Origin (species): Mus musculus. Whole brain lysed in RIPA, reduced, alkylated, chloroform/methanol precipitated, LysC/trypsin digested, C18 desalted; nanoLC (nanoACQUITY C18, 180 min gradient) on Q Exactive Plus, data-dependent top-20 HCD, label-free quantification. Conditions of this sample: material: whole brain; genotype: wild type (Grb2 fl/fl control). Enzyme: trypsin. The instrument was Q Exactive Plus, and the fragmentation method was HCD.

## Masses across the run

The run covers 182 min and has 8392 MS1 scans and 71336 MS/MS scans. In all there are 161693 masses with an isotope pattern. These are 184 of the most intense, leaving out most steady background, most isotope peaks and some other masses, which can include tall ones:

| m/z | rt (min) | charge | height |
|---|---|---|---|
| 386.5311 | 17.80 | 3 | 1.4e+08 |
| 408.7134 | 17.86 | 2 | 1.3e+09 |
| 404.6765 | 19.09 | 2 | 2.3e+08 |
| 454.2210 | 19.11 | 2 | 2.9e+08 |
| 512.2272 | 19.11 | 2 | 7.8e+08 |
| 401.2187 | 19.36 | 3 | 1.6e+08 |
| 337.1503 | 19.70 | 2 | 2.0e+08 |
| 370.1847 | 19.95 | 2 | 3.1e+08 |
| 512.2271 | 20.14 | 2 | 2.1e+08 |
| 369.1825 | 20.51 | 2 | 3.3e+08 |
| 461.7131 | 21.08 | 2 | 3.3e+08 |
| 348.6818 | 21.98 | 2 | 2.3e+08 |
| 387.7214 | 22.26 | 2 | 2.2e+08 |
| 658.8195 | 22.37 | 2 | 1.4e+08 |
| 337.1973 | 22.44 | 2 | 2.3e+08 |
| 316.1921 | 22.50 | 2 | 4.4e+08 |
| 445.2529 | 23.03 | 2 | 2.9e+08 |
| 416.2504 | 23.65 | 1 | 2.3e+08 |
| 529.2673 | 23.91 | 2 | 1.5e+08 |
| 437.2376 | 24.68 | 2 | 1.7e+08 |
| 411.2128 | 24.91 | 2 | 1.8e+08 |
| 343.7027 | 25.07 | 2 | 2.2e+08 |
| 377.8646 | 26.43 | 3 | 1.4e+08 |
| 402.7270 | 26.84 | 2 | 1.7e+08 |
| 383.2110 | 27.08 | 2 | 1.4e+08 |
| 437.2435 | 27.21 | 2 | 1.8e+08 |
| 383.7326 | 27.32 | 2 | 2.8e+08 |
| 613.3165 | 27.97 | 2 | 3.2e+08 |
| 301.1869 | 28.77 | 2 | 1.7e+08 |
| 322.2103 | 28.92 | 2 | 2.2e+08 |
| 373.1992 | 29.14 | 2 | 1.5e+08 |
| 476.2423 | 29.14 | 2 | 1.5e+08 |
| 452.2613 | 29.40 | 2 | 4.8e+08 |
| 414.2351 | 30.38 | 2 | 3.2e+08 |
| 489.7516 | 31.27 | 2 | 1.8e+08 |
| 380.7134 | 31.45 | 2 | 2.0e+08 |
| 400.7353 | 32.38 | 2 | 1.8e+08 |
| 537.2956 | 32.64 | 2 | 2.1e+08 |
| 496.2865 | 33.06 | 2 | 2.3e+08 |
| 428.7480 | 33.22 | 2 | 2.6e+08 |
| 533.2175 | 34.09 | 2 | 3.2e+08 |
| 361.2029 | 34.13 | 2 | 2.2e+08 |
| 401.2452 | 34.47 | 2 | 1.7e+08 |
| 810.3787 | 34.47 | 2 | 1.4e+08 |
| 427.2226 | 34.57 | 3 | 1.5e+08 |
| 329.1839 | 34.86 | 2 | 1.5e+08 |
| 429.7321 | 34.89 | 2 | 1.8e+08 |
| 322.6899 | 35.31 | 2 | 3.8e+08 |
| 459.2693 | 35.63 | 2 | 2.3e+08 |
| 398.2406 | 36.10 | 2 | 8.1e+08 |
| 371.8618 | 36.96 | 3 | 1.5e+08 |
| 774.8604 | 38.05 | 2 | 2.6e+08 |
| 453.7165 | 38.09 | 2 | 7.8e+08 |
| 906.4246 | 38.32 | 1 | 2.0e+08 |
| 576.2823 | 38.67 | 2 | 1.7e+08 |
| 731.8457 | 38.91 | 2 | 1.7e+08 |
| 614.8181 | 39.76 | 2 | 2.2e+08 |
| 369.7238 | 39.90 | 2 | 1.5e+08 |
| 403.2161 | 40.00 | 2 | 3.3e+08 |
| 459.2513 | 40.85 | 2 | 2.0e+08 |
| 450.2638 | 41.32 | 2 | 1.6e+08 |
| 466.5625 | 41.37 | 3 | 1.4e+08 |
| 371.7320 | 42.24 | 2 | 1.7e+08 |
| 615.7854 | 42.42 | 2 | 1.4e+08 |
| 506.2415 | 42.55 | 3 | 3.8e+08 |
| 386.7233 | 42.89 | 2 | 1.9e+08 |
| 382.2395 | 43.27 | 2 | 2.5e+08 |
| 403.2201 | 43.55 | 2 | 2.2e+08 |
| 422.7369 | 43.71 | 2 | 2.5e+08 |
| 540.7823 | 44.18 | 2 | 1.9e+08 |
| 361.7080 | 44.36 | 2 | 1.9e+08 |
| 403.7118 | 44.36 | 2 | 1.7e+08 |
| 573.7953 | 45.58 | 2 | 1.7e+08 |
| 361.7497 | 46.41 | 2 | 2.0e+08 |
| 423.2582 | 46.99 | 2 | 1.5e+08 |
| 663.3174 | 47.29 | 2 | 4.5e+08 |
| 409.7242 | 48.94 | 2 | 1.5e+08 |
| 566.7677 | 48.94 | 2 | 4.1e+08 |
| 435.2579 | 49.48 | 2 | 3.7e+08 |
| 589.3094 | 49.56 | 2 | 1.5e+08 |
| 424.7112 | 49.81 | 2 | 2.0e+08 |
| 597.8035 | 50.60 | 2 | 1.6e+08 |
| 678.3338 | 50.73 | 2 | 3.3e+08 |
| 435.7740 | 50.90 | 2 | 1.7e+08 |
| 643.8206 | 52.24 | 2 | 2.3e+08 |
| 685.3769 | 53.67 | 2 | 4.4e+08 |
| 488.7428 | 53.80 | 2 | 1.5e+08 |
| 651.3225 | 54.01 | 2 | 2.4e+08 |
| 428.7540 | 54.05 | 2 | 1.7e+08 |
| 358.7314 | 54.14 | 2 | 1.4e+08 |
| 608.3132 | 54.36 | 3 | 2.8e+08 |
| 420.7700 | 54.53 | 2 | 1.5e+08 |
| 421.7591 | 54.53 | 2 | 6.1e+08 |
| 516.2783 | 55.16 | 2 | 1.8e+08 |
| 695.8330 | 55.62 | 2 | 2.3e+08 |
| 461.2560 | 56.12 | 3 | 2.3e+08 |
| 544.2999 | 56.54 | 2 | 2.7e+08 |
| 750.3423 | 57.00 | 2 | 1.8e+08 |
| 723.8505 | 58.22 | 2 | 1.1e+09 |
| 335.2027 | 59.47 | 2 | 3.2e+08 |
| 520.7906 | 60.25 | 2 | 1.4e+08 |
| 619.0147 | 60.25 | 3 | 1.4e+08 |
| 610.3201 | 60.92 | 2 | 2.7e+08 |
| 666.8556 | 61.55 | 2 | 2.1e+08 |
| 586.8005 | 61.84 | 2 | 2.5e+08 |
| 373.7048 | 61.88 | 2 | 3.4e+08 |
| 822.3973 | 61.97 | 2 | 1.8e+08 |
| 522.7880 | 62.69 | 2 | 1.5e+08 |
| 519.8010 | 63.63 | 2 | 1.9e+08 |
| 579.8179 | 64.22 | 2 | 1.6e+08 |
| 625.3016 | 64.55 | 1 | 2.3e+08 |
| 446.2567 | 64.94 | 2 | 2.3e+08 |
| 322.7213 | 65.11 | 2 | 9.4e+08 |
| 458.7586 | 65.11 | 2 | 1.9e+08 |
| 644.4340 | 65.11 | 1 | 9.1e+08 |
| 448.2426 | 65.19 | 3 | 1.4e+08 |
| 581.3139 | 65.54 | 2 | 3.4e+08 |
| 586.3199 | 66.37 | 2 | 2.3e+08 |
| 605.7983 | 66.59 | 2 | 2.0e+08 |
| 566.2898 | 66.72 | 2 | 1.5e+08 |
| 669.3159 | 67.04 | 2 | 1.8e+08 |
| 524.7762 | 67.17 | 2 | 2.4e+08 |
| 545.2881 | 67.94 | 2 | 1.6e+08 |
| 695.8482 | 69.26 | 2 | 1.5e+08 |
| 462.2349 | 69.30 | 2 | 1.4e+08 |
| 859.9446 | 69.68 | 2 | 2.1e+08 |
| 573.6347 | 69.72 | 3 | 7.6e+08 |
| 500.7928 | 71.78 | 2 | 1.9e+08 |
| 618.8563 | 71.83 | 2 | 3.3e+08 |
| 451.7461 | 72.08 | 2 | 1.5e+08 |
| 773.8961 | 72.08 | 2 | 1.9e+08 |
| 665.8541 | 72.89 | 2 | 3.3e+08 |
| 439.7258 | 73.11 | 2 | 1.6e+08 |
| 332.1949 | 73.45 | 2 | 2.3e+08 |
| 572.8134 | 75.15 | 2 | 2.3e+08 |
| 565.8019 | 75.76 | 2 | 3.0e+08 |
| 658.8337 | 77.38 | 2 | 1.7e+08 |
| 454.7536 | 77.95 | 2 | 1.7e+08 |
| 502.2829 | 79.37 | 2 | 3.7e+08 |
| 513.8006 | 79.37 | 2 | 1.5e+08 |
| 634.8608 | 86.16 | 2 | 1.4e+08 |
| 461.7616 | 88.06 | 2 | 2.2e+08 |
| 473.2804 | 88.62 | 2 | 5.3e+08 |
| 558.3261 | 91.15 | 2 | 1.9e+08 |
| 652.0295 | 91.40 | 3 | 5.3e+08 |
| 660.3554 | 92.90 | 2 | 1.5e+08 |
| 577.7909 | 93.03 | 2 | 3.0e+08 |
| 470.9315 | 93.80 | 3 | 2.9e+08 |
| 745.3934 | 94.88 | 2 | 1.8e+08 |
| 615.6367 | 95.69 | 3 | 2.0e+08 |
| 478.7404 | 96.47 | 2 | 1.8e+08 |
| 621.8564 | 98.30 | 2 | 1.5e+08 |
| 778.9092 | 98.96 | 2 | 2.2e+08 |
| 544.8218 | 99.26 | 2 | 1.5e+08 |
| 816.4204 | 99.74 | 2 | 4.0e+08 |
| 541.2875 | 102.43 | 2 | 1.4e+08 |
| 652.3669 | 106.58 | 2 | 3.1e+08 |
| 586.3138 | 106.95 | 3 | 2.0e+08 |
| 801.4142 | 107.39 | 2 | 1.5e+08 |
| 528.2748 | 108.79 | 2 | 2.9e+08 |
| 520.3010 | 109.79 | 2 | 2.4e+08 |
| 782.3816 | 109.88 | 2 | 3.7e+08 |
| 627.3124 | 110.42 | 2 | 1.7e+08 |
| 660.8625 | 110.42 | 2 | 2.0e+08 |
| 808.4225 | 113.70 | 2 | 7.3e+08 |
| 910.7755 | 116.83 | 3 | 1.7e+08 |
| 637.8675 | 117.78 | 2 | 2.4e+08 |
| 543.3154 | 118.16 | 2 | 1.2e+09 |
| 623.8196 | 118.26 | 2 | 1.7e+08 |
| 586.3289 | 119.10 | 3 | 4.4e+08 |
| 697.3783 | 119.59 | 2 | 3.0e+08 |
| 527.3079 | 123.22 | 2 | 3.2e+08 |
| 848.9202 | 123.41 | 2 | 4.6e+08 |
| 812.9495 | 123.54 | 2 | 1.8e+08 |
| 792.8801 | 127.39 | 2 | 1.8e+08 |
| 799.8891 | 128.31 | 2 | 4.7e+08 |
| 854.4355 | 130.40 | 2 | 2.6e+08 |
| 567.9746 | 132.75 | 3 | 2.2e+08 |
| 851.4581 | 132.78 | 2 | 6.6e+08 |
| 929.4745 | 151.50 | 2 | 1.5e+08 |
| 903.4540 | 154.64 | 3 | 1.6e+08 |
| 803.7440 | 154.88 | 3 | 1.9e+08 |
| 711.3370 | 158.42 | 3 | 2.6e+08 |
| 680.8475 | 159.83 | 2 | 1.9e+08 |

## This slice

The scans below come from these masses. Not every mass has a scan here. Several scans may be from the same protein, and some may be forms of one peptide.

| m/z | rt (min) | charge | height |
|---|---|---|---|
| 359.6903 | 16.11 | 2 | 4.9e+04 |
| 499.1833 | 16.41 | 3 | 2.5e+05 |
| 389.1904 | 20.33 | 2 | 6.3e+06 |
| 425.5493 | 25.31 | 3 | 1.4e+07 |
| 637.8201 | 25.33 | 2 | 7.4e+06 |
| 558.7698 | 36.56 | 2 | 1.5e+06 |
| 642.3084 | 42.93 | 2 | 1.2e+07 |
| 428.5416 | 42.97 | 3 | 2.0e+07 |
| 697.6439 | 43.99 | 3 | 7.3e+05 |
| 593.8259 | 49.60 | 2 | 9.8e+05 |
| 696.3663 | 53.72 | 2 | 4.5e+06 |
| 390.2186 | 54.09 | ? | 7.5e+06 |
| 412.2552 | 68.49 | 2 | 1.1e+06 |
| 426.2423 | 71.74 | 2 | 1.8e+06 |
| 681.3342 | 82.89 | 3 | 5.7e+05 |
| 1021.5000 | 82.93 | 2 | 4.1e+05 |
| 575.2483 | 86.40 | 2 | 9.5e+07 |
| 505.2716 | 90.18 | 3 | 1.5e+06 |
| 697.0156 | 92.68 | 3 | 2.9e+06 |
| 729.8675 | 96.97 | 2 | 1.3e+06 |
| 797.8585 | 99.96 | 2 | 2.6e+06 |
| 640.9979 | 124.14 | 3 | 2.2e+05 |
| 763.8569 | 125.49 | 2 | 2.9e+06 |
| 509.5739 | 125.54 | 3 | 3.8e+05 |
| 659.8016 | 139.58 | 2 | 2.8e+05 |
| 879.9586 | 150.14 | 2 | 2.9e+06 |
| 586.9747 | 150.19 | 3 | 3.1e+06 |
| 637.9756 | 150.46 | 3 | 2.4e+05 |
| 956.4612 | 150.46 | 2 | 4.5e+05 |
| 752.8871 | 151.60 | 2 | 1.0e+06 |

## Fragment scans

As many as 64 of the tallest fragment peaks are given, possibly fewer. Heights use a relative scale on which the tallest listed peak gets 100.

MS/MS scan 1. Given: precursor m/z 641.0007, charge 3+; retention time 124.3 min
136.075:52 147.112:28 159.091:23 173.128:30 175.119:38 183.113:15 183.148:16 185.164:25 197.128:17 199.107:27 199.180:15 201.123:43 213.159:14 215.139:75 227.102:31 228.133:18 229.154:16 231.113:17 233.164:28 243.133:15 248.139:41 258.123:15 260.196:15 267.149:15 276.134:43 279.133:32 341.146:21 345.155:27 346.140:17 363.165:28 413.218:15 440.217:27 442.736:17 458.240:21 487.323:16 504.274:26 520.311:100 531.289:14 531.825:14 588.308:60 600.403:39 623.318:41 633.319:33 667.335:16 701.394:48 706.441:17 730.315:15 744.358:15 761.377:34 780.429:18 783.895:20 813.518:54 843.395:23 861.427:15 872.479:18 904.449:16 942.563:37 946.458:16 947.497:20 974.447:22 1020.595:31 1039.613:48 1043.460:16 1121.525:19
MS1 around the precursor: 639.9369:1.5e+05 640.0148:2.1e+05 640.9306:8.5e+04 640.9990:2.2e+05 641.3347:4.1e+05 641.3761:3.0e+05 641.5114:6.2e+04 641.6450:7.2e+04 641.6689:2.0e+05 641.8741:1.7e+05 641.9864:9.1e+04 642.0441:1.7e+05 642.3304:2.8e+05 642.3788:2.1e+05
Putative peptide: LSGPPDASGAVFVLGGEGLR + a sodium ion in place of a proton (+21.982 Da) (site open)
Conf.: 0.40
Could also be: none found
Source protein: Chronophin (Pdxp, P60487), if the peptide is right
Fragment matches: {"173.128": "a2", "175.119": "y1", "183.113": "b2-H2O", "201.123": "b2", "531.289": "y5", "588.308": "y6", "701.394": "y7", "783.895": "y16++", "904.449": "y19++", "946.458": "a11", "974.447": "b11", "1121.525": "b12"}

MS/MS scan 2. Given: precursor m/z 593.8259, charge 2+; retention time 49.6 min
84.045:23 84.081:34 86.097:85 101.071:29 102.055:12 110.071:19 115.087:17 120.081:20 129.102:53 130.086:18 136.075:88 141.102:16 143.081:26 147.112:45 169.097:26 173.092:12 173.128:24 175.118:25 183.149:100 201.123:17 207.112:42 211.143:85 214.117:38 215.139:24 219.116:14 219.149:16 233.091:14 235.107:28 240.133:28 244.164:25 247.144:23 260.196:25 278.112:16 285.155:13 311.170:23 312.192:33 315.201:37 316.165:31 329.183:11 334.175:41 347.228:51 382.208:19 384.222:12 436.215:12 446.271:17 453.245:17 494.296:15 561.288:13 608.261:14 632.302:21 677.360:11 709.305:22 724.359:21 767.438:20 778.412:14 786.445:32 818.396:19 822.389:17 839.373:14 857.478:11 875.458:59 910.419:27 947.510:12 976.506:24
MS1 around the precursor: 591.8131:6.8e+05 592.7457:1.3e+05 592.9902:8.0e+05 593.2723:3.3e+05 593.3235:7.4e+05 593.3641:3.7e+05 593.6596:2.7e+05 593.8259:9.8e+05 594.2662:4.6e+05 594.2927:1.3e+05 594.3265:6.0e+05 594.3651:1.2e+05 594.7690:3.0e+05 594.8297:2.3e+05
Putative peptide: PLTPTYAQAPK
Conf.: 0.99
Could also be: none found
Source protein: Actin-binding LIM protein 1 (Ablim1, Q8K4G5)
Fragment matches: {"84.045": "Q-NH3 immonium", "84.081": "K-NH3 immonium", "86.097": "L/I immonium", "101.071": "Q immonium", "129.102": "y1-H2O", "130.086": "y1-NH3", "136.075": "Y immonium", "147.112": "y1", "183.149": "a2", "211.143": "b2", "244.164": "y2", "312.192": "b3", "315.201": "y3", "632.302": "internal PTYAQA", "677.360": "y6", "778.412": "y7", "875.458": "y8", "976.506": "y9"}

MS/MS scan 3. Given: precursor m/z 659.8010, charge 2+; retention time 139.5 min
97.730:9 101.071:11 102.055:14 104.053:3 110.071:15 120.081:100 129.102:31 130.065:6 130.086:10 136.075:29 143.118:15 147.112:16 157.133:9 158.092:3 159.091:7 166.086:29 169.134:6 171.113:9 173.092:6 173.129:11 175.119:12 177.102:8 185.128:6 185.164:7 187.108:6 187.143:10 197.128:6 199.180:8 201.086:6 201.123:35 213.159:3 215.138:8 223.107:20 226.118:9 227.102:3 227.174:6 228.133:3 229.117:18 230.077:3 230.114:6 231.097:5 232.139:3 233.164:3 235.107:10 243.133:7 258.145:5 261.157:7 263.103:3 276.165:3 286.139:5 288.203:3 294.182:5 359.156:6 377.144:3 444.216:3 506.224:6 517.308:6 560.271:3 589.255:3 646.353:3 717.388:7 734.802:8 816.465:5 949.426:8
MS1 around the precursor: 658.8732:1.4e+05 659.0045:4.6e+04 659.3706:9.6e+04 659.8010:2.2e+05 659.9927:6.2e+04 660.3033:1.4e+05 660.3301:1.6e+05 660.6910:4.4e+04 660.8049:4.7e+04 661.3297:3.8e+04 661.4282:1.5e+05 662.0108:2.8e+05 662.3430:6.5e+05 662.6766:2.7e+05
Putative peptide: DKDFTLNDFGF
Conf.: 0.99
Could also be: none found
Source protein: Hydroxymethylglutaryl-CoA synthase, cytoplasmic (Hmgcs1, Q8JZK9)
Fragment matches: {"120.081": "F immonium", "166.086": "y1", "223.107": "y2", "226.118": "b2-H2O", "227.102": "b2-NH3", "359.156": "b3", "377.144": "internal NDF", "506.224": "b4", "949.426": "b8"}

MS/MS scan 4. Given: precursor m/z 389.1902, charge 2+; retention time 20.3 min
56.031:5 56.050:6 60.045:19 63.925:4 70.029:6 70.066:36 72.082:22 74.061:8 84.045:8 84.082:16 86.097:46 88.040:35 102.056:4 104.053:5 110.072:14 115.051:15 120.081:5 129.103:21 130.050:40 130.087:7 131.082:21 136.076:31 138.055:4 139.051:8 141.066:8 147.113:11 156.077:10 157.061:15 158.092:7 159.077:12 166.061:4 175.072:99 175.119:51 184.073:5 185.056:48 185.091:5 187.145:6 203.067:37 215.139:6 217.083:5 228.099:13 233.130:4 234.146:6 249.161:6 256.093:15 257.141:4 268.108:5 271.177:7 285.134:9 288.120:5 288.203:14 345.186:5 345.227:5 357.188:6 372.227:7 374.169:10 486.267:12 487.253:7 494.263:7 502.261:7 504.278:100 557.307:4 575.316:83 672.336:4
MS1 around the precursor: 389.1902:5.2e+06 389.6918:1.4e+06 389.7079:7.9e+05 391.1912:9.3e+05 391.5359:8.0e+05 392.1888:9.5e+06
Putative peptide: DSADTLR
Conf.: 0.90
Could also be: none found
Source protein: Neurexin-1 (Nrxn1, Q9CS84) (or a close relative)
Fragment matches: {"60.045": "S immonium", "74.061": "T immonium", "86.097": "L/I immonium", "88.040": "a1", "131.082": "internal SA-CO", "141.066": "internal SA-H2O", "158.092": "y1-NH3", "159.077": "internal SA", "175.072": "a2", "175.119": "y1", "185.056": "b2-H2O", "187.145": "internal TL-CO", "203.067": "b2", "215.139": "internal TL", "217.083": "internal DT", "256.093": "b3-H2O", "271.177": "y2-NH3", "288.120": "internal ADT", "288.203": "y2", "372.227": "y3-NH3", "486.267": "y4-H2O", "487.253": "y4-NH3", "504.278": "y4", "557.307": "y5-H2O", "575.316": "y5"}

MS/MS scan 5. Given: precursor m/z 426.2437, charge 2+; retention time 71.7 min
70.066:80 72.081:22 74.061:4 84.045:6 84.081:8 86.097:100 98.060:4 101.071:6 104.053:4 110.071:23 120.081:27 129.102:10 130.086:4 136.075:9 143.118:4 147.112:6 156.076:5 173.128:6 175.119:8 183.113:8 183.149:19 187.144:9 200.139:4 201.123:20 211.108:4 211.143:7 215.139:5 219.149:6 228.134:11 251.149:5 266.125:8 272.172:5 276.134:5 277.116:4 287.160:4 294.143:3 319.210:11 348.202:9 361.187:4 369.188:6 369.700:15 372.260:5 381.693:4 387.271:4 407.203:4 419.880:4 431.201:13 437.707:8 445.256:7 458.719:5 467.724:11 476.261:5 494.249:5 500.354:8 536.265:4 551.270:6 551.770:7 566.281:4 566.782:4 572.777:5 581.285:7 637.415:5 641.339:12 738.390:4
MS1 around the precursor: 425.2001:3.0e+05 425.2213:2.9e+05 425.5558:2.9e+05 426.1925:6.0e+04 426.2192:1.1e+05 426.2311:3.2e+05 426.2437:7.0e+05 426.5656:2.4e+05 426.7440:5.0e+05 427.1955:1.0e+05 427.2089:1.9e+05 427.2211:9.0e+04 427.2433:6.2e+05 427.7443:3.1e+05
Putative peptide: LPPIHQF
Conf.: 0.40
Could also be: none found
Source protein: Adenylate kinase isoenzyme 5 (Ak5, Q920P5), if the peptide is right
Fragment matches: {"70.066": "P immonium", "84.045": "Q-NH3 immonium", "86.097": "L/I immonium", "101.071": "Q immonium", "110.071": "H immonium", "120.081": "F immonium", "183.149": "a2", "211.143": "b2", "251.149": "internal IH", "266.125": "internal HQ", "276.134": "y2-H2O", "277.116": "y2-NH3", "294.143": "y2", "348.202": "internal PIH", "361.187": "y6-NH3++", "369.700": "y6++", "431.201": "y3", "445.256": "internal PPIH", "476.261": "internal PIHQ", "641.339": "y5", "738.390": "y6"}

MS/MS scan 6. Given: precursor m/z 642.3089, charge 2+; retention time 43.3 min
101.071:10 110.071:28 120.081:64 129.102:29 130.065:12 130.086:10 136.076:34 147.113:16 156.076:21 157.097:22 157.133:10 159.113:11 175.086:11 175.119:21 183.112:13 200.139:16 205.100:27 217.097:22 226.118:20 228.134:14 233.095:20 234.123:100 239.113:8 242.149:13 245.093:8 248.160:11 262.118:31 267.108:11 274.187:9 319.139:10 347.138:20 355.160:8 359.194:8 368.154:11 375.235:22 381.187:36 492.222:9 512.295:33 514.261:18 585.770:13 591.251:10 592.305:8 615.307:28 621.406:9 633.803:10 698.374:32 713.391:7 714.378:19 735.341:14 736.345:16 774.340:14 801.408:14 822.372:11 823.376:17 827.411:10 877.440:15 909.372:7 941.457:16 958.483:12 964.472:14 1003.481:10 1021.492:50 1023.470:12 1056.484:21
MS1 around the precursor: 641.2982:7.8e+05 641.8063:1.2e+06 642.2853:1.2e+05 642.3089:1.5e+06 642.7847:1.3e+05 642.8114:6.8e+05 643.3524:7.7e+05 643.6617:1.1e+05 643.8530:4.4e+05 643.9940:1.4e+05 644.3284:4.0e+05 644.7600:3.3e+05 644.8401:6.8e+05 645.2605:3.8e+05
Putative peptide: LNDNEWHTVR
Conf.: 0.99
Could also be: none found
Source protein: Neurexin-1 (Nrxn1, Q9CS84) (or a close relative)
Fragment matches: {"110.071": "H immonium", "175.119": "y1", "200.139": "a2", "228.134": "b2", "274.187": "y2", "375.235": "y3", "512.295": "y4", "585.770": "y9++", "633.803": "parent-NH3++", "698.374": "y5", "827.411": "y6", "941.457": "y7", "1056.484": "y8"}
Further peaks fit a co-eluting peptide: NFGSYVTHETK (2+, m/z 641.81): y1 147.113, y2 248.160, b2 262.118, b3 319.139, y4 514.261, y5 615.307, y6 714.378, y7 877.440, y8 964.472, y9 1021.492

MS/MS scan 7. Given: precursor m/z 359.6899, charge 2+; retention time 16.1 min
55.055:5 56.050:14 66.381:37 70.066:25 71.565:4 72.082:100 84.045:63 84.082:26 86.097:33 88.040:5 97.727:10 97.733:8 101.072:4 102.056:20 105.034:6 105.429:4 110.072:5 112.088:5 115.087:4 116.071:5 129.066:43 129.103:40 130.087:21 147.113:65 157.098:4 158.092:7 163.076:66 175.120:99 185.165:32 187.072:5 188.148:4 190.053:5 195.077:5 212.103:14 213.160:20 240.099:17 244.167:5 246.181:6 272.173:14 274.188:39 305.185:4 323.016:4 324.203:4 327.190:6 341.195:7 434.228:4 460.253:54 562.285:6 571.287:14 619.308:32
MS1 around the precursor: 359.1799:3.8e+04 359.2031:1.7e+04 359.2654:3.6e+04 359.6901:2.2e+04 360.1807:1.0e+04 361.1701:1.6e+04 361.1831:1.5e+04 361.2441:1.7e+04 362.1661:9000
Putative peptide: VGGAEGTK
Conf.: 0.80
Could also be: none found
Source protein: Endophilin-A1 (Sh3gl2, Q62420) (or a close relative), if the peptide is right
Fragment matches: {"72.082": "V immonium", "84.045": "E-H2O immonium", "84.082": "K-NH3 immonium", "102.056": "E immonium", "129.103": "a2", "130.087": "y1-NH3", "147.113": "y1", "157.098": "b2", "305.185": "y3", "434.228": "y4", "562.285": "y6", "619.308": "y7"}

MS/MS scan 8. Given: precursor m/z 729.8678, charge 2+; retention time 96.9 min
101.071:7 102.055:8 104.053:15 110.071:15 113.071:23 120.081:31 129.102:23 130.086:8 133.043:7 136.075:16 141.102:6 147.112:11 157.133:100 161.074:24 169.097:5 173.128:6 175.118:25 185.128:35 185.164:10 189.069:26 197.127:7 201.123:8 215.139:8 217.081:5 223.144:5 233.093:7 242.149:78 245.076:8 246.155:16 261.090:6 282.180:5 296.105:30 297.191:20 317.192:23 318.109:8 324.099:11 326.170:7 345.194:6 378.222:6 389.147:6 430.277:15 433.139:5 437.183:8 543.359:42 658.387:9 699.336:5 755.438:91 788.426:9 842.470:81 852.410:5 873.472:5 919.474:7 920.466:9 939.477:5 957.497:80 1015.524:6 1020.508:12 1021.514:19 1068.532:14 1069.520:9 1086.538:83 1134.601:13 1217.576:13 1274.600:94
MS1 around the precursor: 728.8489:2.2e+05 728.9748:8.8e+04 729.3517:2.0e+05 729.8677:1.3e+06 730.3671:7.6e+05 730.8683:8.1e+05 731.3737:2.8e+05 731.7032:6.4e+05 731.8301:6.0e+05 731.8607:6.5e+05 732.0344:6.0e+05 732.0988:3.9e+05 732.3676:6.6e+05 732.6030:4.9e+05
Putative peptide: AIGMEDSPDLLAAR
Conf.: 0.99
Could also be: none found
Source protein: Asparagine synthetase [glutamine-hydrolyzing] (Asns, Q61024)
Fragment matches: {"102.055": "E immonium", "104.053": "M immonium", "157.133": "a2", "161.074": "internal GM-CO", "175.118": "y1", "185.128": "b2", "189.069": "internal GM", "217.081": "internal ED-CO", "233.093": "internal ME-CO", "242.149": "b3", "245.076": "internal ED", "246.155": "y2", "261.090": "internal ME", "317.192": "y3", "318.109": "internal GME", "326.170": "internal PDL", "378.222": "y7++", "430.277": "y4", "433.139": "internal GMED", "543.359": "y5", "658.387": "y6", "755.438": "y7", "842.470": "y8", "939.477": "y9-H2O", "957.497": "y9", "1068.532": "y10-H2O", "1069.520": "y10-NH3", "1086.538": "y10", "1217.576": "y11", "1274.600": "y12"}

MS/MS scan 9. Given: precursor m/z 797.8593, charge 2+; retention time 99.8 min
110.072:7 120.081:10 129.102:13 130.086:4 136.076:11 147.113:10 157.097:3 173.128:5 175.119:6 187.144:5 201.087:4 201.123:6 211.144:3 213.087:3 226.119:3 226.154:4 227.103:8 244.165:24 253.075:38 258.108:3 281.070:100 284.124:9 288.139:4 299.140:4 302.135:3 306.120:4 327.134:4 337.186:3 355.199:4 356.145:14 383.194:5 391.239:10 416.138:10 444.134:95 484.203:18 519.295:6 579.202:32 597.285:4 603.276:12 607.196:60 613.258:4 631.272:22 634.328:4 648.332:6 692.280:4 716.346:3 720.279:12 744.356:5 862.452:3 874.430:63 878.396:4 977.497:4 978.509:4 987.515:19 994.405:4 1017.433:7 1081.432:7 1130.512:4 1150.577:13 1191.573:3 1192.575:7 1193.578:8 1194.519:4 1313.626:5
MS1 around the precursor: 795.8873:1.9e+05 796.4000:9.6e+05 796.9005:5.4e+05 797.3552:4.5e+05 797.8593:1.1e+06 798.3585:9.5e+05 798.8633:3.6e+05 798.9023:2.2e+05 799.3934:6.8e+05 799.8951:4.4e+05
Putative peptide: EATVLSYDGSMYMK
Conf.: 0.35
Could also be: EATVLSYDGSM(+15.99)FMK (0.30); EATVLSYDGSMFM(+15.99)K (0.15)
Fragment matches (first sequence): {"129.102": "y1-H2O", "130.086": "y1-NH3", "136.076": "Y immonium", "147.113": "y1", "201.087": "b2", "284.124": "b3-H2O", "302.135": "b3", "383.194": "b4-H2O", "994.405": "y8", "1081.432": "y9", "1194.519": "y10"}

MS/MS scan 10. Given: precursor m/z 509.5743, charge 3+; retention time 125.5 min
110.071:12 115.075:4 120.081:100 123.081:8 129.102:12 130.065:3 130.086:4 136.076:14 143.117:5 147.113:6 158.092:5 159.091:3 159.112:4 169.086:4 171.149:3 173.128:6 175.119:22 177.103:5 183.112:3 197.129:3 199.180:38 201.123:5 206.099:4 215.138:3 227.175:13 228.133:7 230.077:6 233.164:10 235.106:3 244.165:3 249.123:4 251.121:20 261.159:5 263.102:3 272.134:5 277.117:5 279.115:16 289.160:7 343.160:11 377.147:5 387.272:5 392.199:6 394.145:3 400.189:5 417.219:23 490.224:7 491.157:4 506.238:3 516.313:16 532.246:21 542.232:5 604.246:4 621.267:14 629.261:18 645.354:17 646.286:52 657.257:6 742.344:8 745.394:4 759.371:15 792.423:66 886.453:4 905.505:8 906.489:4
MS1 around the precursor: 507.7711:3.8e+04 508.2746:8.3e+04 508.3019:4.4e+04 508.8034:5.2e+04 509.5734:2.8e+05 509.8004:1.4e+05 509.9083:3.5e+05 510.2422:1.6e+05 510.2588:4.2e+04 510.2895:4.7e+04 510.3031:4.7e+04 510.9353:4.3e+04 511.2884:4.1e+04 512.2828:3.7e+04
Putative peptide: MFLNDFLNDQNR
Conf.: 0.99
Could also be: none found
Source protein: Hydroxymethylglutaryl-CoA synthase, cytoplasmic (Hmgcs1, Q8JZK9)
Fragment matches: {"120.081": "F immonium", "158.092": "y1-NH3", "175.119": "y1", "228.133": "internal LN", "230.077": "internal ND", "233.164": "internal FL-CO", "235.106": "internal DF-CO", "251.121": "a2", "261.159": "internal FL", "263.102": "internal DF", "272.134": "y2-NH3", "279.115": "b2", "289.160": "y2", "343.160": "internal LND", "377.147": "internal NDF", "392.199": "b3", "400.189": "y3-NH3", "417.219": "y3", "490.224": "internal FLND", "506.238": "b4", "532.246": "y4", "604.246": "b5-NH3", "621.267": "b5", "629.261": "y5-NH3", "646.286": "y5", "742.344": "y6-NH3", "759.371": "y6"}

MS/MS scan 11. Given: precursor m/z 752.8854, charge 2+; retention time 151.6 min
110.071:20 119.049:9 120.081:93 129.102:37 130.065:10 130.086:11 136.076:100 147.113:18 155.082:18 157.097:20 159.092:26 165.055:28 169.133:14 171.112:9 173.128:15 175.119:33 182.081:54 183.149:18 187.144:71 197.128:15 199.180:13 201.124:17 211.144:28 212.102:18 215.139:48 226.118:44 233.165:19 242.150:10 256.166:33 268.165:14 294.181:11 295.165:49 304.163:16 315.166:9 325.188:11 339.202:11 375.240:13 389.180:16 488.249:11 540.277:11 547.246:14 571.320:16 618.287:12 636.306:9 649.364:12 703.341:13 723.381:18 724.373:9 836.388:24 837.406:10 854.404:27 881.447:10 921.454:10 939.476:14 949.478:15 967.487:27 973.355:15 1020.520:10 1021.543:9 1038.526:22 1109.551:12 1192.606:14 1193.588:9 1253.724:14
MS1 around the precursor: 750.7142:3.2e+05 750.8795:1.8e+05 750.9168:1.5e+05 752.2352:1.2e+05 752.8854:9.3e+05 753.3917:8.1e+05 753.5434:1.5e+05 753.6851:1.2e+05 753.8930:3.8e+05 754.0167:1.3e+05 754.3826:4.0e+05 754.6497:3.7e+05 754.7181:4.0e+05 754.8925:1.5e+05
Putative peptide: VGVFSYGSGLAATLY
Conf.: 0.98
Could also be: none found
Source protein: Hydroxymethylglutaryl-CoA synthase, cytoplasmic (Hmgcs1, Q8JZK9)
Fragment matches: {"120.081": "F immonium", "129.102": "a2", "136.076": "Y immonium", "157.097": "b2", "182.081": "y1", "242.150": "internal GLA", "256.166": "b3", "295.165": "y2", "304.163": "internal GVF", "315.166": "internal GSGL", "836.388": "b9-H2O", "854.404": "b9", "949.478": "b10-H2O", "967.487": "b10", "1020.520": "b11-H2O", "1038.526": "b11", "1192.606": "b13-H2O"}

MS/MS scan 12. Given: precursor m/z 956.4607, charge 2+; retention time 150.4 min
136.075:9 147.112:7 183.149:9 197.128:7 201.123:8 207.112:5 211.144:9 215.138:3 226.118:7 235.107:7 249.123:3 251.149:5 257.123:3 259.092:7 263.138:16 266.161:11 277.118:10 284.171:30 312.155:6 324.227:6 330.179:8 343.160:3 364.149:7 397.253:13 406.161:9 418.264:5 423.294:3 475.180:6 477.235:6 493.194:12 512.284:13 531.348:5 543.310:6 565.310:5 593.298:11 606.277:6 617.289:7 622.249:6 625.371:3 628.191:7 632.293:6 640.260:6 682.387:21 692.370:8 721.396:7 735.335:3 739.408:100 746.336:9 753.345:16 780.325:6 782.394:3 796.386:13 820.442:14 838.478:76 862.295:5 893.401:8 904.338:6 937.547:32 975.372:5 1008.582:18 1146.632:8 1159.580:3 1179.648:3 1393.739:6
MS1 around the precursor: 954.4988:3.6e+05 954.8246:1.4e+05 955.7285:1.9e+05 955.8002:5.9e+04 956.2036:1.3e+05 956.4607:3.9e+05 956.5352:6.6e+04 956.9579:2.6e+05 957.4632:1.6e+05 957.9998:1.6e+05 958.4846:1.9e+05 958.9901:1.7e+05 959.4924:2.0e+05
Putative peptide: ISFEEFC(+47.98)AVVGGLDIHK
Conf.: 0.90
Could also be: none found
Source protein: Calcineurin subunit B type 1 (Ppp3r1, Q63810)
Fragment matches: {"147.112": "y1", "201.123": "b2", "207.112": "internal SF-CO", "235.107": "internal SF", "249.123": "internal FE-CO", "251.149": "internal IH", "259.092": "internal EE", "266.161": "y2-H2O", "277.118": "internal FE", "284.171": "y2", "330.179": "b3-H2O", "343.160": "internal GGLD", "364.149": "internal SFE", "397.253": "y3", "406.161": "internal FEE", "477.235": "b4", "493.194": "internal SFEE", "512.284": "y4", "606.277": "b5", "625.371": "y5", "682.387": "y6", "721.396": "y7-H2O", "735.335": "b6-H2O", "739.408": "y7", "753.345": "b6", "838.478": "y8", "904.338": "b7", "937.547": "y9", "975.372": "b8", "1008.582": "y10", "1159.580": "y11"}

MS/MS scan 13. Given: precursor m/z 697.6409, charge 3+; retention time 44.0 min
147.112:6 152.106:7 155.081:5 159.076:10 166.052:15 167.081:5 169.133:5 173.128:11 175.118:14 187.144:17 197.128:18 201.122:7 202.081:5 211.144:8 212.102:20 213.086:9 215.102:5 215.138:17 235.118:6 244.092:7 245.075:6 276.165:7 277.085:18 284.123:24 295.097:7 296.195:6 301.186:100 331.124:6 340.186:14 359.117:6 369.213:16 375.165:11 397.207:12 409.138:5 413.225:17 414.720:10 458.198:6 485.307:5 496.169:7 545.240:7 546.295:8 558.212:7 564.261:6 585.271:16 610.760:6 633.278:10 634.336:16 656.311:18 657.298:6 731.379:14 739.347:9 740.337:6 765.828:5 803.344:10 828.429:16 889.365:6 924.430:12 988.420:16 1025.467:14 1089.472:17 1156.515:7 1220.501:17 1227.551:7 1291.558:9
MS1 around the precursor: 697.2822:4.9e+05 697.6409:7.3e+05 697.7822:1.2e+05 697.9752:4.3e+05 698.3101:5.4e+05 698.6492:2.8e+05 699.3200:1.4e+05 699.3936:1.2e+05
Putative peptide: LTVDDQQAMTGQM(+15.99)AGDHTR
Conf.: 0.90
Could also be: none found
Source protein: Neurexin-1 (Nrxn1, Q9CS84)
Fragment matches: {"175.118": "y1", "187.144": "a2", "197.128": "b2-H2O", "215.138": "b2", "244.092": "internal AGD", "276.165": "y2", "296.195": "b3-H2O", "359.117": "internal DDQ", "413.225": "y3", "545.240": "y10++", "585.271": "y5", "610.760": "y11++", "656.311": "y6", "739.347": "y7-CH4SO", "765.828": "y14-NH3++", "803.344": "y7", "889.365": "y16++", "924.430": "y9-CH4SO", "988.420": "y9", "1025.467": "y10-CH4SO", "1089.472": "y10", "1156.515": "y11-CH4SO", "1220.501": "y11", "1227.551": "y12-CH4SO", "1291.558": "y12"}

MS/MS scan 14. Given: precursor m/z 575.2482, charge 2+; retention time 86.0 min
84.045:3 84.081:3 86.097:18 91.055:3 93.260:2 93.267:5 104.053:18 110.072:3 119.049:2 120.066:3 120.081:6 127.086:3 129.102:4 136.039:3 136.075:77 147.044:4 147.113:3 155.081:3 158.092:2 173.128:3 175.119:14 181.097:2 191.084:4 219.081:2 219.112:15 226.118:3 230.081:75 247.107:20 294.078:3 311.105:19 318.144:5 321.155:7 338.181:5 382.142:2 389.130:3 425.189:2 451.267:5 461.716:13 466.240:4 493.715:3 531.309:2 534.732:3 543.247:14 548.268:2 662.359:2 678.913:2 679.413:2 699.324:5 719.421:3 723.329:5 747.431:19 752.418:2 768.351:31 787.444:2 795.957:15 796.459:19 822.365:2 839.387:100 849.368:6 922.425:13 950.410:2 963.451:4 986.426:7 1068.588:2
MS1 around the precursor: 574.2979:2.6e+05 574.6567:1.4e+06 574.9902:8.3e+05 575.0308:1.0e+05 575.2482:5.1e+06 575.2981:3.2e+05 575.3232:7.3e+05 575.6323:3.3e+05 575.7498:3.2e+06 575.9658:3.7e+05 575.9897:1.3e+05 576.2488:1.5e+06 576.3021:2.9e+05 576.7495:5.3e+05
Putative peptide: unknown

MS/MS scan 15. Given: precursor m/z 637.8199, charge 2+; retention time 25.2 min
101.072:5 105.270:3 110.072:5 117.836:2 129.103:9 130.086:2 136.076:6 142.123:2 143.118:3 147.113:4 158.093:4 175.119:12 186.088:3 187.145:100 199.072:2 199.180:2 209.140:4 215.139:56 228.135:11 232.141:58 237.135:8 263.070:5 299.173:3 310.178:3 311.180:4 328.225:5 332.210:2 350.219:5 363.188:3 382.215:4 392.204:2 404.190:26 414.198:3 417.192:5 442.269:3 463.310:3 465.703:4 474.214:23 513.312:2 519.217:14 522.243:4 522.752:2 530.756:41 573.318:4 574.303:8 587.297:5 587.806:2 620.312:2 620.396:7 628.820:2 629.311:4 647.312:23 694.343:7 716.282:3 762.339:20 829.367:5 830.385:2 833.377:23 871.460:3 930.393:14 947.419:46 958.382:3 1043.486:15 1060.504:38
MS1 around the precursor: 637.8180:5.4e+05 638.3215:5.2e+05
Putative peptide: TIINADKDGDGR
Conf.: 0.99
Could also be: none found
Source protein: Calcineurin subunit B type 1 (Ppp3r1, Q63810)
Fragment matches: {"158.093": "y1-NH3", "175.119": "y1", "186.088": "internal NA", "187.145": "a2", "215.139": "b2", "228.135": "internal IN", "232.141": "y2", "299.173": "internal INA", "328.225": "b3", "404.190": "y4", "414.198": "internal INAD", "417.192": "y8++", "442.269": "b4", "465.703": "y9-NH3++", "474.214": "y9++", "519.217": "y5", "530.756": "y10++", "587.297": "y11++", "628.820": "parent-H2O++", "629.311": "parent-NH3++", "647.312": "y6", "762.339": "y7", "833.377": "y8", "871.460": "b8", "930.393": "y9-NH3", "947.419": "y9", "1060.504": "y10"}

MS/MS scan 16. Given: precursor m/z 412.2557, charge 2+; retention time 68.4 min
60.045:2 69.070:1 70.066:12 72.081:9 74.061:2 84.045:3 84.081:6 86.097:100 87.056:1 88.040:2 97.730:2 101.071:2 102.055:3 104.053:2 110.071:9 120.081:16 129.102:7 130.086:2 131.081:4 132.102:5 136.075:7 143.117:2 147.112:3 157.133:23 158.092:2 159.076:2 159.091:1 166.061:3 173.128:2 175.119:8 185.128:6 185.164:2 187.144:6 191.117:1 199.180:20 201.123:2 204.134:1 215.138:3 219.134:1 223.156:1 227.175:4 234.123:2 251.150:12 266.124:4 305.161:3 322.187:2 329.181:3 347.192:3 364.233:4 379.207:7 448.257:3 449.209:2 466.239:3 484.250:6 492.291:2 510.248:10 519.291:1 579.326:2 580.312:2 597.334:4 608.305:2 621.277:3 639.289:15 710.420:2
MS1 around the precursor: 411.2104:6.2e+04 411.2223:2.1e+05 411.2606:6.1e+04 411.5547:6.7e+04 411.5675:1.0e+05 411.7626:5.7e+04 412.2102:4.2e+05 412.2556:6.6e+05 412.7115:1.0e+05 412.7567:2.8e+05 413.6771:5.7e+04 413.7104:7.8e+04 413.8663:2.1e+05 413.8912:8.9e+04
Putative peptide: LLLHEAK
Conf.: 0.98
Could also be: none found
Source protein: Exonuclease domain-containing protein (Isg20, Q3UW00)
Fragment matches: {"84.045": "E-H2O immonium", "84.081": "K-NH3 immonium", "86.097": "L/I immonium", "102.055": "E immonium", "110.071": "H immonium", "129.102": "y1-H2O", "130.086": "y1-NH3", "147.112": "y1", "199.180": "a2", "201.123": "y2-NH3", "223.156": "internal LH-CO", "227.175": "b2", "251.150": "internal LH", "329.181": "y3-H2O", "347.192": "y3", "364.233": "internal LLH", "466.239": "y4-H2O", "484.250": "y4", "579.326": "y5-H2O", "580.312": "y5-NH3", "597.334": "y5", "710.420": "y6"}

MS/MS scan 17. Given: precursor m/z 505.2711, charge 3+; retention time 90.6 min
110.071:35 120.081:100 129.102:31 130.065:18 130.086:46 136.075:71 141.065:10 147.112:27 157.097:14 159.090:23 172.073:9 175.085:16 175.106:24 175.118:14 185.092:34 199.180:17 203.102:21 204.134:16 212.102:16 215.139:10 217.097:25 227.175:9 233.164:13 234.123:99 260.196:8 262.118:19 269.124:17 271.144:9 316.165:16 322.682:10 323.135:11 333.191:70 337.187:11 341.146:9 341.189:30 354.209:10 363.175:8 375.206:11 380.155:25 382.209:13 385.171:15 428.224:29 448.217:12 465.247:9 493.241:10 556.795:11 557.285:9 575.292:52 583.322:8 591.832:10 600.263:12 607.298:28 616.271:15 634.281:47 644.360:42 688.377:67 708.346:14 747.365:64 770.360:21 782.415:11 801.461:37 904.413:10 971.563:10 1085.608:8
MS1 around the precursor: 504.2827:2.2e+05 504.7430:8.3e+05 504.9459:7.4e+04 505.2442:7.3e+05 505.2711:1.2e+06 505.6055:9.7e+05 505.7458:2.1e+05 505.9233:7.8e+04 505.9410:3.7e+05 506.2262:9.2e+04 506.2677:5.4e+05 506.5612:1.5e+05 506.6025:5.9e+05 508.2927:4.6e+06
Putative peptide: TTEPNGLILFSHGK
Conf.: 0.99
Could also be: none found
Source protein: Neurexin-1 (Nrxn1, Q9CS84)
Fragment matches: {"110.071": "H immonium", "120.081": "F immonium", "129.102": "y1-H2O", "130.086": "y1-NH3", "147.112": "y1", "175.106": "a2", "185.092": "b2-H2O", "203.102": "b2", "204.134": "y2", "269.124": "internal PNG", "323.135": "internal EPN-H2O", "341.146": "internal EPN", "341.189": "y3", "382.209": "internal PNGL", "428.224": "y4", "557.285": "y5-H2O", "575.292": "y5", "583.322": "y11-NH3++", "591.832": "y11++", "600.263": "b6", "688.377": "y6", "801.461": "y7", "971.563": "y9", "1085.608": "y10"}

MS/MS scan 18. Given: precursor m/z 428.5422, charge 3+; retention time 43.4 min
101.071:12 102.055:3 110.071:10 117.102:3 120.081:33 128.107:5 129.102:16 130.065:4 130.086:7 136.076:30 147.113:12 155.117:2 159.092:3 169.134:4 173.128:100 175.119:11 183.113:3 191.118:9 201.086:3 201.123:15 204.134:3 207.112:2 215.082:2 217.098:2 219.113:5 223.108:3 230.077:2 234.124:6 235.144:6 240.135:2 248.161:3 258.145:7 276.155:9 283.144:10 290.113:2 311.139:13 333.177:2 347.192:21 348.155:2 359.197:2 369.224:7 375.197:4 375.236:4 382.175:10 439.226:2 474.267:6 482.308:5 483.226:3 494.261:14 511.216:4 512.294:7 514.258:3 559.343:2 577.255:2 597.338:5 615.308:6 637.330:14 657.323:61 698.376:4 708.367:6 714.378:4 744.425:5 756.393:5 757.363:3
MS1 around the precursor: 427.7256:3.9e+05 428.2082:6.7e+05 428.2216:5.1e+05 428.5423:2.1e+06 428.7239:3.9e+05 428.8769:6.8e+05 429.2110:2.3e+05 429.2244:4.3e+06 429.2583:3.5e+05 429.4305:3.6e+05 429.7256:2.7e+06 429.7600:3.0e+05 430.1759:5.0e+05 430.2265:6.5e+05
The same neutral mass as scan 6, in a different charge state and at about the same time. Recurring here: scan 6's y1, y3, y4 and y5.
Putative peptide: LNDNEWHTVR
Conf.: 0.80
Could also be: NFGSYVTHETK selected as M+1 (0.05)
Source protein: Neurexin-1 (Nrxn1, Q9CS84) (or a close relative), if the peptide is right
Fragment matches (first sequence): {"102.055": "E immonium", "110.071": "H immonium", "159.092": "W immonium", "175.119": "y1", "375.236": "y3", "512.294": "y4", "577.255": "y9-NH3++", "698.376": "y5"}

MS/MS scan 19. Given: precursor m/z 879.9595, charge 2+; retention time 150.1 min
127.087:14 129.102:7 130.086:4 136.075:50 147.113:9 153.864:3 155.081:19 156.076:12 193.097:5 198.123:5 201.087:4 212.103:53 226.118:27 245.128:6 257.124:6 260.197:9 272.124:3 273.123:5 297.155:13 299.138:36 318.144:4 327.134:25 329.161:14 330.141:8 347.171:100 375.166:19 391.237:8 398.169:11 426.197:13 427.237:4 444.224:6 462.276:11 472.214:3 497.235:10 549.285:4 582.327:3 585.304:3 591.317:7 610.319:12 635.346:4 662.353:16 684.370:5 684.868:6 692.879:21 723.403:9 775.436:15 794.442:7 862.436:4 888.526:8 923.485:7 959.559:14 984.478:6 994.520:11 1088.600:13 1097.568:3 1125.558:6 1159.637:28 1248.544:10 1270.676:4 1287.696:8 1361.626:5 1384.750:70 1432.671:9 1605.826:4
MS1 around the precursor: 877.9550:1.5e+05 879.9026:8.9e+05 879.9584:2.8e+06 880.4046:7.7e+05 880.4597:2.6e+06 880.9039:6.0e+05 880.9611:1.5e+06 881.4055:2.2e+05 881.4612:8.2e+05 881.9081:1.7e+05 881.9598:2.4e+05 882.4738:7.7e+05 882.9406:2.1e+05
Putative peptide: GPGYPQAEALLAEAMLK
Conf.: 0.99
Could also be: none found
Source protein: Endophilin-A1 (Sh3gl2, Q62420)
Fragment matches: {"127.087": "a2", "129.102": "y1-H2O", "130.086": "y1-NH3", "136.075": "Y immonium", "147.113": "y1", "155.081": "b2", "198.123": "internal PQ-CO", "201.087": "internal AE", "212.103": "b3", "226.118": "internal PQ", "260.197": "y2", "272.124": "internal AEA", "297.155": "internal PQA", "318.144": "internal PGY", "347.171": "a4", "375.166": "b4", "391.237": "y3", "426.197": "internal PQAE", "444.224": "a5", "462.276": "y4", "472.214": "b5", "497.235": "internal PQAEA", "591.317": "y5", "610.319": "internal PQAEAL", "635.346": "y12-H2O++", "662.353": "y6", "684.370": "y13-NH3++", "684.868": "y13-NH3++ 13C", "692.879": "y13++", "775.436": "y7", "888.526": "y8", "959.559": "y9", "984.478": "b10", "1088.600": "y10", "1097.568": "b11", "1159.637": "y11", "1270.676": "y12-NH3", "1287.696": "y12", "1384.750": "y13"}

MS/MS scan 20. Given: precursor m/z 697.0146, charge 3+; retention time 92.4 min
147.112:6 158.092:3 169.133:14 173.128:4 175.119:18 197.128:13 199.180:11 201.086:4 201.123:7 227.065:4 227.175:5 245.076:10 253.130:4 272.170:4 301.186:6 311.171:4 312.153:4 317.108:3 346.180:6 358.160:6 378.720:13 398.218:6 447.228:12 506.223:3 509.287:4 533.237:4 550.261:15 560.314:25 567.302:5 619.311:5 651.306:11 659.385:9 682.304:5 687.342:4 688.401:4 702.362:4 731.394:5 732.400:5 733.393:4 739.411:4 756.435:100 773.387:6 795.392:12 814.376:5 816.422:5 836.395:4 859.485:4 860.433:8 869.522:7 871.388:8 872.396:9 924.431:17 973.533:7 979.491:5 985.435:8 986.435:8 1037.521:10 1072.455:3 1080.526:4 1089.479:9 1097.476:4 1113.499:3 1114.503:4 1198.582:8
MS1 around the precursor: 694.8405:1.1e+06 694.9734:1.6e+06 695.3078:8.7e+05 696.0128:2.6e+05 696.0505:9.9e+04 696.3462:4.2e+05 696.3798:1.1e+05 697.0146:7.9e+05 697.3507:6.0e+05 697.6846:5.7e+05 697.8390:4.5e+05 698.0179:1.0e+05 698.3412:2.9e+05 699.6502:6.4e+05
Putative peptide: VTQATSNASNDMLPVITGNR
Conf.: 0.99
Could also be: none found
Source protein: Inositol polyphosphate-4-phosphatase type I A (Inpp4a, D3Z230)
Fragment matches: {"158.092": "y1-NH3", "169.133": "internal PV-CO", "173.128": "a2", "175.119": "y1", "197.128": "internal PV", "201.123": "b2", "301.186": "a3", "311.171": "b3-H2O", "312.153": "b3-NH3", "317.108": "internal SND", "346.180": "y3", "378.720": "y7++", "447.228": "y4", "560.314": "y5", "659.385": "y6", "739.411": "y7-NH3", "756.435": "y7", "773.387": "b8", "869.522": "y8", "1072.455": "b11-NH3", "1089.479": "b11"}
Further peaks fit a co-eluting peptide: LIKDDFLQQNGYTPYDR (3+, m/z 696.01): b2 227.175, y4 550.261, y5 651.306, y6 814.376, y7 871.388, b8 973.533, y8 985.435, y9 1113.499

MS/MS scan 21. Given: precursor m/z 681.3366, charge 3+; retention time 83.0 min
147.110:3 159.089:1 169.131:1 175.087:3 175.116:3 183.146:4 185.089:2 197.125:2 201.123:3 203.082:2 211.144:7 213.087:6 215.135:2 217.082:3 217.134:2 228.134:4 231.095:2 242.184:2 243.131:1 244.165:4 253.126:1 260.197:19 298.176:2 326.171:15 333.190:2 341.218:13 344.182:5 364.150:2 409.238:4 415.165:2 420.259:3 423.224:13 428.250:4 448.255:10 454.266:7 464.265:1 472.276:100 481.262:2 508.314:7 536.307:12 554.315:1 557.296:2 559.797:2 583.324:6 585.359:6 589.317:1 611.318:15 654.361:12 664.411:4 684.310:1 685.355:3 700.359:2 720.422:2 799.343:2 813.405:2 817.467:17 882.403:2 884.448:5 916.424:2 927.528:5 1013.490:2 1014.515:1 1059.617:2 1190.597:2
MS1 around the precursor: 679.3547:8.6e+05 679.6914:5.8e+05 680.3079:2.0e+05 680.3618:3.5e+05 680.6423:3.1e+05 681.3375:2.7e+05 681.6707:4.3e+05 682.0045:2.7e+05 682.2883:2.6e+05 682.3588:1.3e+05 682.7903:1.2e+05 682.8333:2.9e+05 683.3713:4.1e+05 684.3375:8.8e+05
Putative peptide: LNETELTDLEAQQESPPK
Conf.: 0.90
Could also be: none found
Source protein: Zinc transporter ZIP10 (Slc39a10, Q6P5F6)
Fragment matches: {"228.134": "b2", "244.165": "y2", "341.218": "y3", "428.250": "y4", "557.296": "y5", "685.355": "y6", "700.359": "b6", "813.405": "y7", "884.448": "y8", "916.424": "b8", "1013.490": "y9"}

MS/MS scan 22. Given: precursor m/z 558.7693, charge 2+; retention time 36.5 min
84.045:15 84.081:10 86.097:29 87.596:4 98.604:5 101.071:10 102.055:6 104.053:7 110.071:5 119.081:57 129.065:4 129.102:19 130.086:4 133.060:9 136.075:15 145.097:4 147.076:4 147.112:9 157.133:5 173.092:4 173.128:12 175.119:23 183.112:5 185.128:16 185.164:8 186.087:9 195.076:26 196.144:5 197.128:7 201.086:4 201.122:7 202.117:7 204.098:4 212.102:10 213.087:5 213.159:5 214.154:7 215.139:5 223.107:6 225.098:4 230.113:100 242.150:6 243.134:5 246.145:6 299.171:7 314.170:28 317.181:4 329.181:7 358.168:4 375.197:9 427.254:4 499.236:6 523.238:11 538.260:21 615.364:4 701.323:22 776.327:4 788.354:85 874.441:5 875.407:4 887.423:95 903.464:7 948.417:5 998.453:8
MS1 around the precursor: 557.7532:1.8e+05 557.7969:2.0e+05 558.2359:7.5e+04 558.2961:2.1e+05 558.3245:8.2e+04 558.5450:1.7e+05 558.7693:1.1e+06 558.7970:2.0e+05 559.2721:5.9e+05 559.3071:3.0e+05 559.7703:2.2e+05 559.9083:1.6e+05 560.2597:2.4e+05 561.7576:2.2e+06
Putative peptide: TQVSYYAER
Conf.: 0.99
Could also be: none found
Source protein: Inositol polyphosphate-4-phosphatase type I A (Inpp4a, D3Z230)
Fragment matches: {"84.045": "E-H2O immonium", "101.071": "Q immonium", "102.055": "E immonium", "136.075": "Y immonium", "173.092": "internal AE-CO", "175.119": "y1", "201.086": "internal AE", "202.117": "a2", "212.102": "b2-H2O", "213.087": "b2-NH3", "230.113": "b2", "329.181": "b3", "358.168": "y3-NH3", "375.197": "y3", "499.236": "y8-H2O++", "538.260": "y4", "701.323": "y5", "788.354": "y6", "887.423": "y7", "998.453": "y8-NH3"}

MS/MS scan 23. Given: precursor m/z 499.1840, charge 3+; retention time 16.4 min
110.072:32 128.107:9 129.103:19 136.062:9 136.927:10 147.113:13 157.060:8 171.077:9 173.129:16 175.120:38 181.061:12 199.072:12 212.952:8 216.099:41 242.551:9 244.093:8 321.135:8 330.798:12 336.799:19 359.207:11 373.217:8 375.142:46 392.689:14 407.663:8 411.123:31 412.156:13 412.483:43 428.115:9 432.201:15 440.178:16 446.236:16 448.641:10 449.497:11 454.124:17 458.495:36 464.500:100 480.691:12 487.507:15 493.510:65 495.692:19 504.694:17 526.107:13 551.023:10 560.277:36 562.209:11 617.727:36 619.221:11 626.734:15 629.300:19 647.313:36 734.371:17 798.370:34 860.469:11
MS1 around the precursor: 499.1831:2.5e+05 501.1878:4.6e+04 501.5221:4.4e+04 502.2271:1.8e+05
Putative peptide: NEEDEGHSNSSPR plus a calcium ion in place of two protons (+37.947 Da), site not determined
Conf.: 0.90
Could also be: none found
Source protein: Heterogeneous nuclear ribonucleoprotein D0 (Hnrnpd, Q60668)
Fragment matches: {"110.072": "H immonium", "175.120": "y1", "216.099": "a2", "244.093": "b2", "359.207": "y3", "375.142": "y10+++", "392.689": "y7++", "446.236": "y4", "493.510": "parent-NH3+++", "495.692": "y9-H2O++", "504.694": "y9++", "560.277": "y5", "562.209": "y10++", "617.727": "y11-H2O++", "626.734": "y11++", "629.300": "y6-H2O", "647.313": "y6"}

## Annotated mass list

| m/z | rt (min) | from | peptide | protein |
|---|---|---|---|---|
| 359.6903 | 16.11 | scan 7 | VGGAEGTK (uncertain) | Sh3gl2 (or a close relative), if the peptide is right |
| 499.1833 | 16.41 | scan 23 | NEEDEGHSNSSPR + a calcium ion in place of two protons (+37.947 Da) (site open) | Hnrnpd |
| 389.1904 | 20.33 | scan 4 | DSADTLR | Nrxn1 (or a close relative) |
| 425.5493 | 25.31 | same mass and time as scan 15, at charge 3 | TIINADKDGDGR | Ppp3r1 |
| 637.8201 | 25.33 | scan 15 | TIINADKDGDGR | Ppp3r1 |
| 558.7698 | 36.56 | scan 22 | TQVSYYAER | Inpp4a |
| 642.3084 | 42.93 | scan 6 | LNDNEWHTVR | Nrxn1 (or a close relative) |
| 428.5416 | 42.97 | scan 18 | LNDNEWHTVR (uncertain) | Nrxn1 (or a close relative), if the peptide is right |
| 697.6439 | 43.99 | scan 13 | LTVDDQQAMTGQM(+15.99)AGDHTR | Nrxn1 |
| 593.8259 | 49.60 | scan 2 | PLTPTYAQAPK | Ablim1 |
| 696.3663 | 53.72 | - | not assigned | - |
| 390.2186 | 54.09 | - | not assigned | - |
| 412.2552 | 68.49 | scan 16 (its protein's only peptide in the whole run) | LLLHEAK | Isg20 (rests on one peptide) |
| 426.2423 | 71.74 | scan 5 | LPPIHQF (only a guess) | Ak5, if the peptide is right |
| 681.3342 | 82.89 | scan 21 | LNETELTDLEAQQESPPK | Slc39a10 |
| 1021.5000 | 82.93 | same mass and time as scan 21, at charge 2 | LNETELTDLEAQQESPPK | Slc39a10 |
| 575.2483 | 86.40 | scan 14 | not assigned | - |
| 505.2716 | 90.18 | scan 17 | TTEPNGLILFSHGK | Nrxn1 |
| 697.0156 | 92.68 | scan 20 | VTQATSNASNDMLPVITGNR | Inpp4a |
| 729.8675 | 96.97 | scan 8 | AIGMEDSPDLLAAR | Asns |
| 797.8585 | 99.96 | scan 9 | EATVLSYDGSMYMK (only a guess) | - |
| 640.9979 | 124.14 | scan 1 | LSGPPDASGAVFVLGGEGLR plus a sodium ion in place of a proton (+21.982 Da), site not determined (only a guess) | Pdxp, if the peptide is right |
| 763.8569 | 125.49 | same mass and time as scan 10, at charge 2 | MFLNDFLNDQNR | Hmgcs1 |
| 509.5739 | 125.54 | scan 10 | MFLNDFLNDQNR | Hmgcs1 |
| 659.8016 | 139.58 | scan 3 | DKDFTLNDFGF | Hmgcs1 |
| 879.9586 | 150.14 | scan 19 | GPGYPQAEALLAEAMLK | Sh3gl2 |
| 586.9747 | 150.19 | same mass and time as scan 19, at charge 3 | GPGYPQAEALLAEAMLK | Sh3gl2 |
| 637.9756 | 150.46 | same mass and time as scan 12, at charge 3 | ISFEEFC(+47.98)AVVGGLDIHK | Ppp3r1 |
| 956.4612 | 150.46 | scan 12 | ISFEEFC(+47.98)AVVGGLDIHK | Ppp3r1 |
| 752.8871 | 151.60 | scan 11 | VGVFSYGSGLAATLY | Hmgcs1 |

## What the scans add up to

- Scans 3, 10 and 11: 3 peptides of Hydroxymethylglutaryl-CoA synthase, cytoplasmic (Hmgcs1, Q8JZK9). These scans cover residues 250-260, 278-289 and 370-384 of its 520 residues.
- Scans 4, 6, 13 and 17: 4 peptides of Neurexin-1 (Nrxn1, Q9CS84). These scans cover residues 517-530, 769-775, 811-820 and 830-848 of its 1514 residues. 2 of the peptides could also come from a close relative. Scan 18 may belong here too.
- Scans 12 and 15: 2 peptides of Calcineurin subunit B type 1 (Ppp3r1, Q63810). These scans cover residues 136-164 of its 170 residues.
- Scans 20 and 22: 2 peptides of Inositol polyphosphate-4-phosphatase type I A (Inpp4a, D3Z230). These scans cover residues 423-431 and 746-765 of its 977 residues.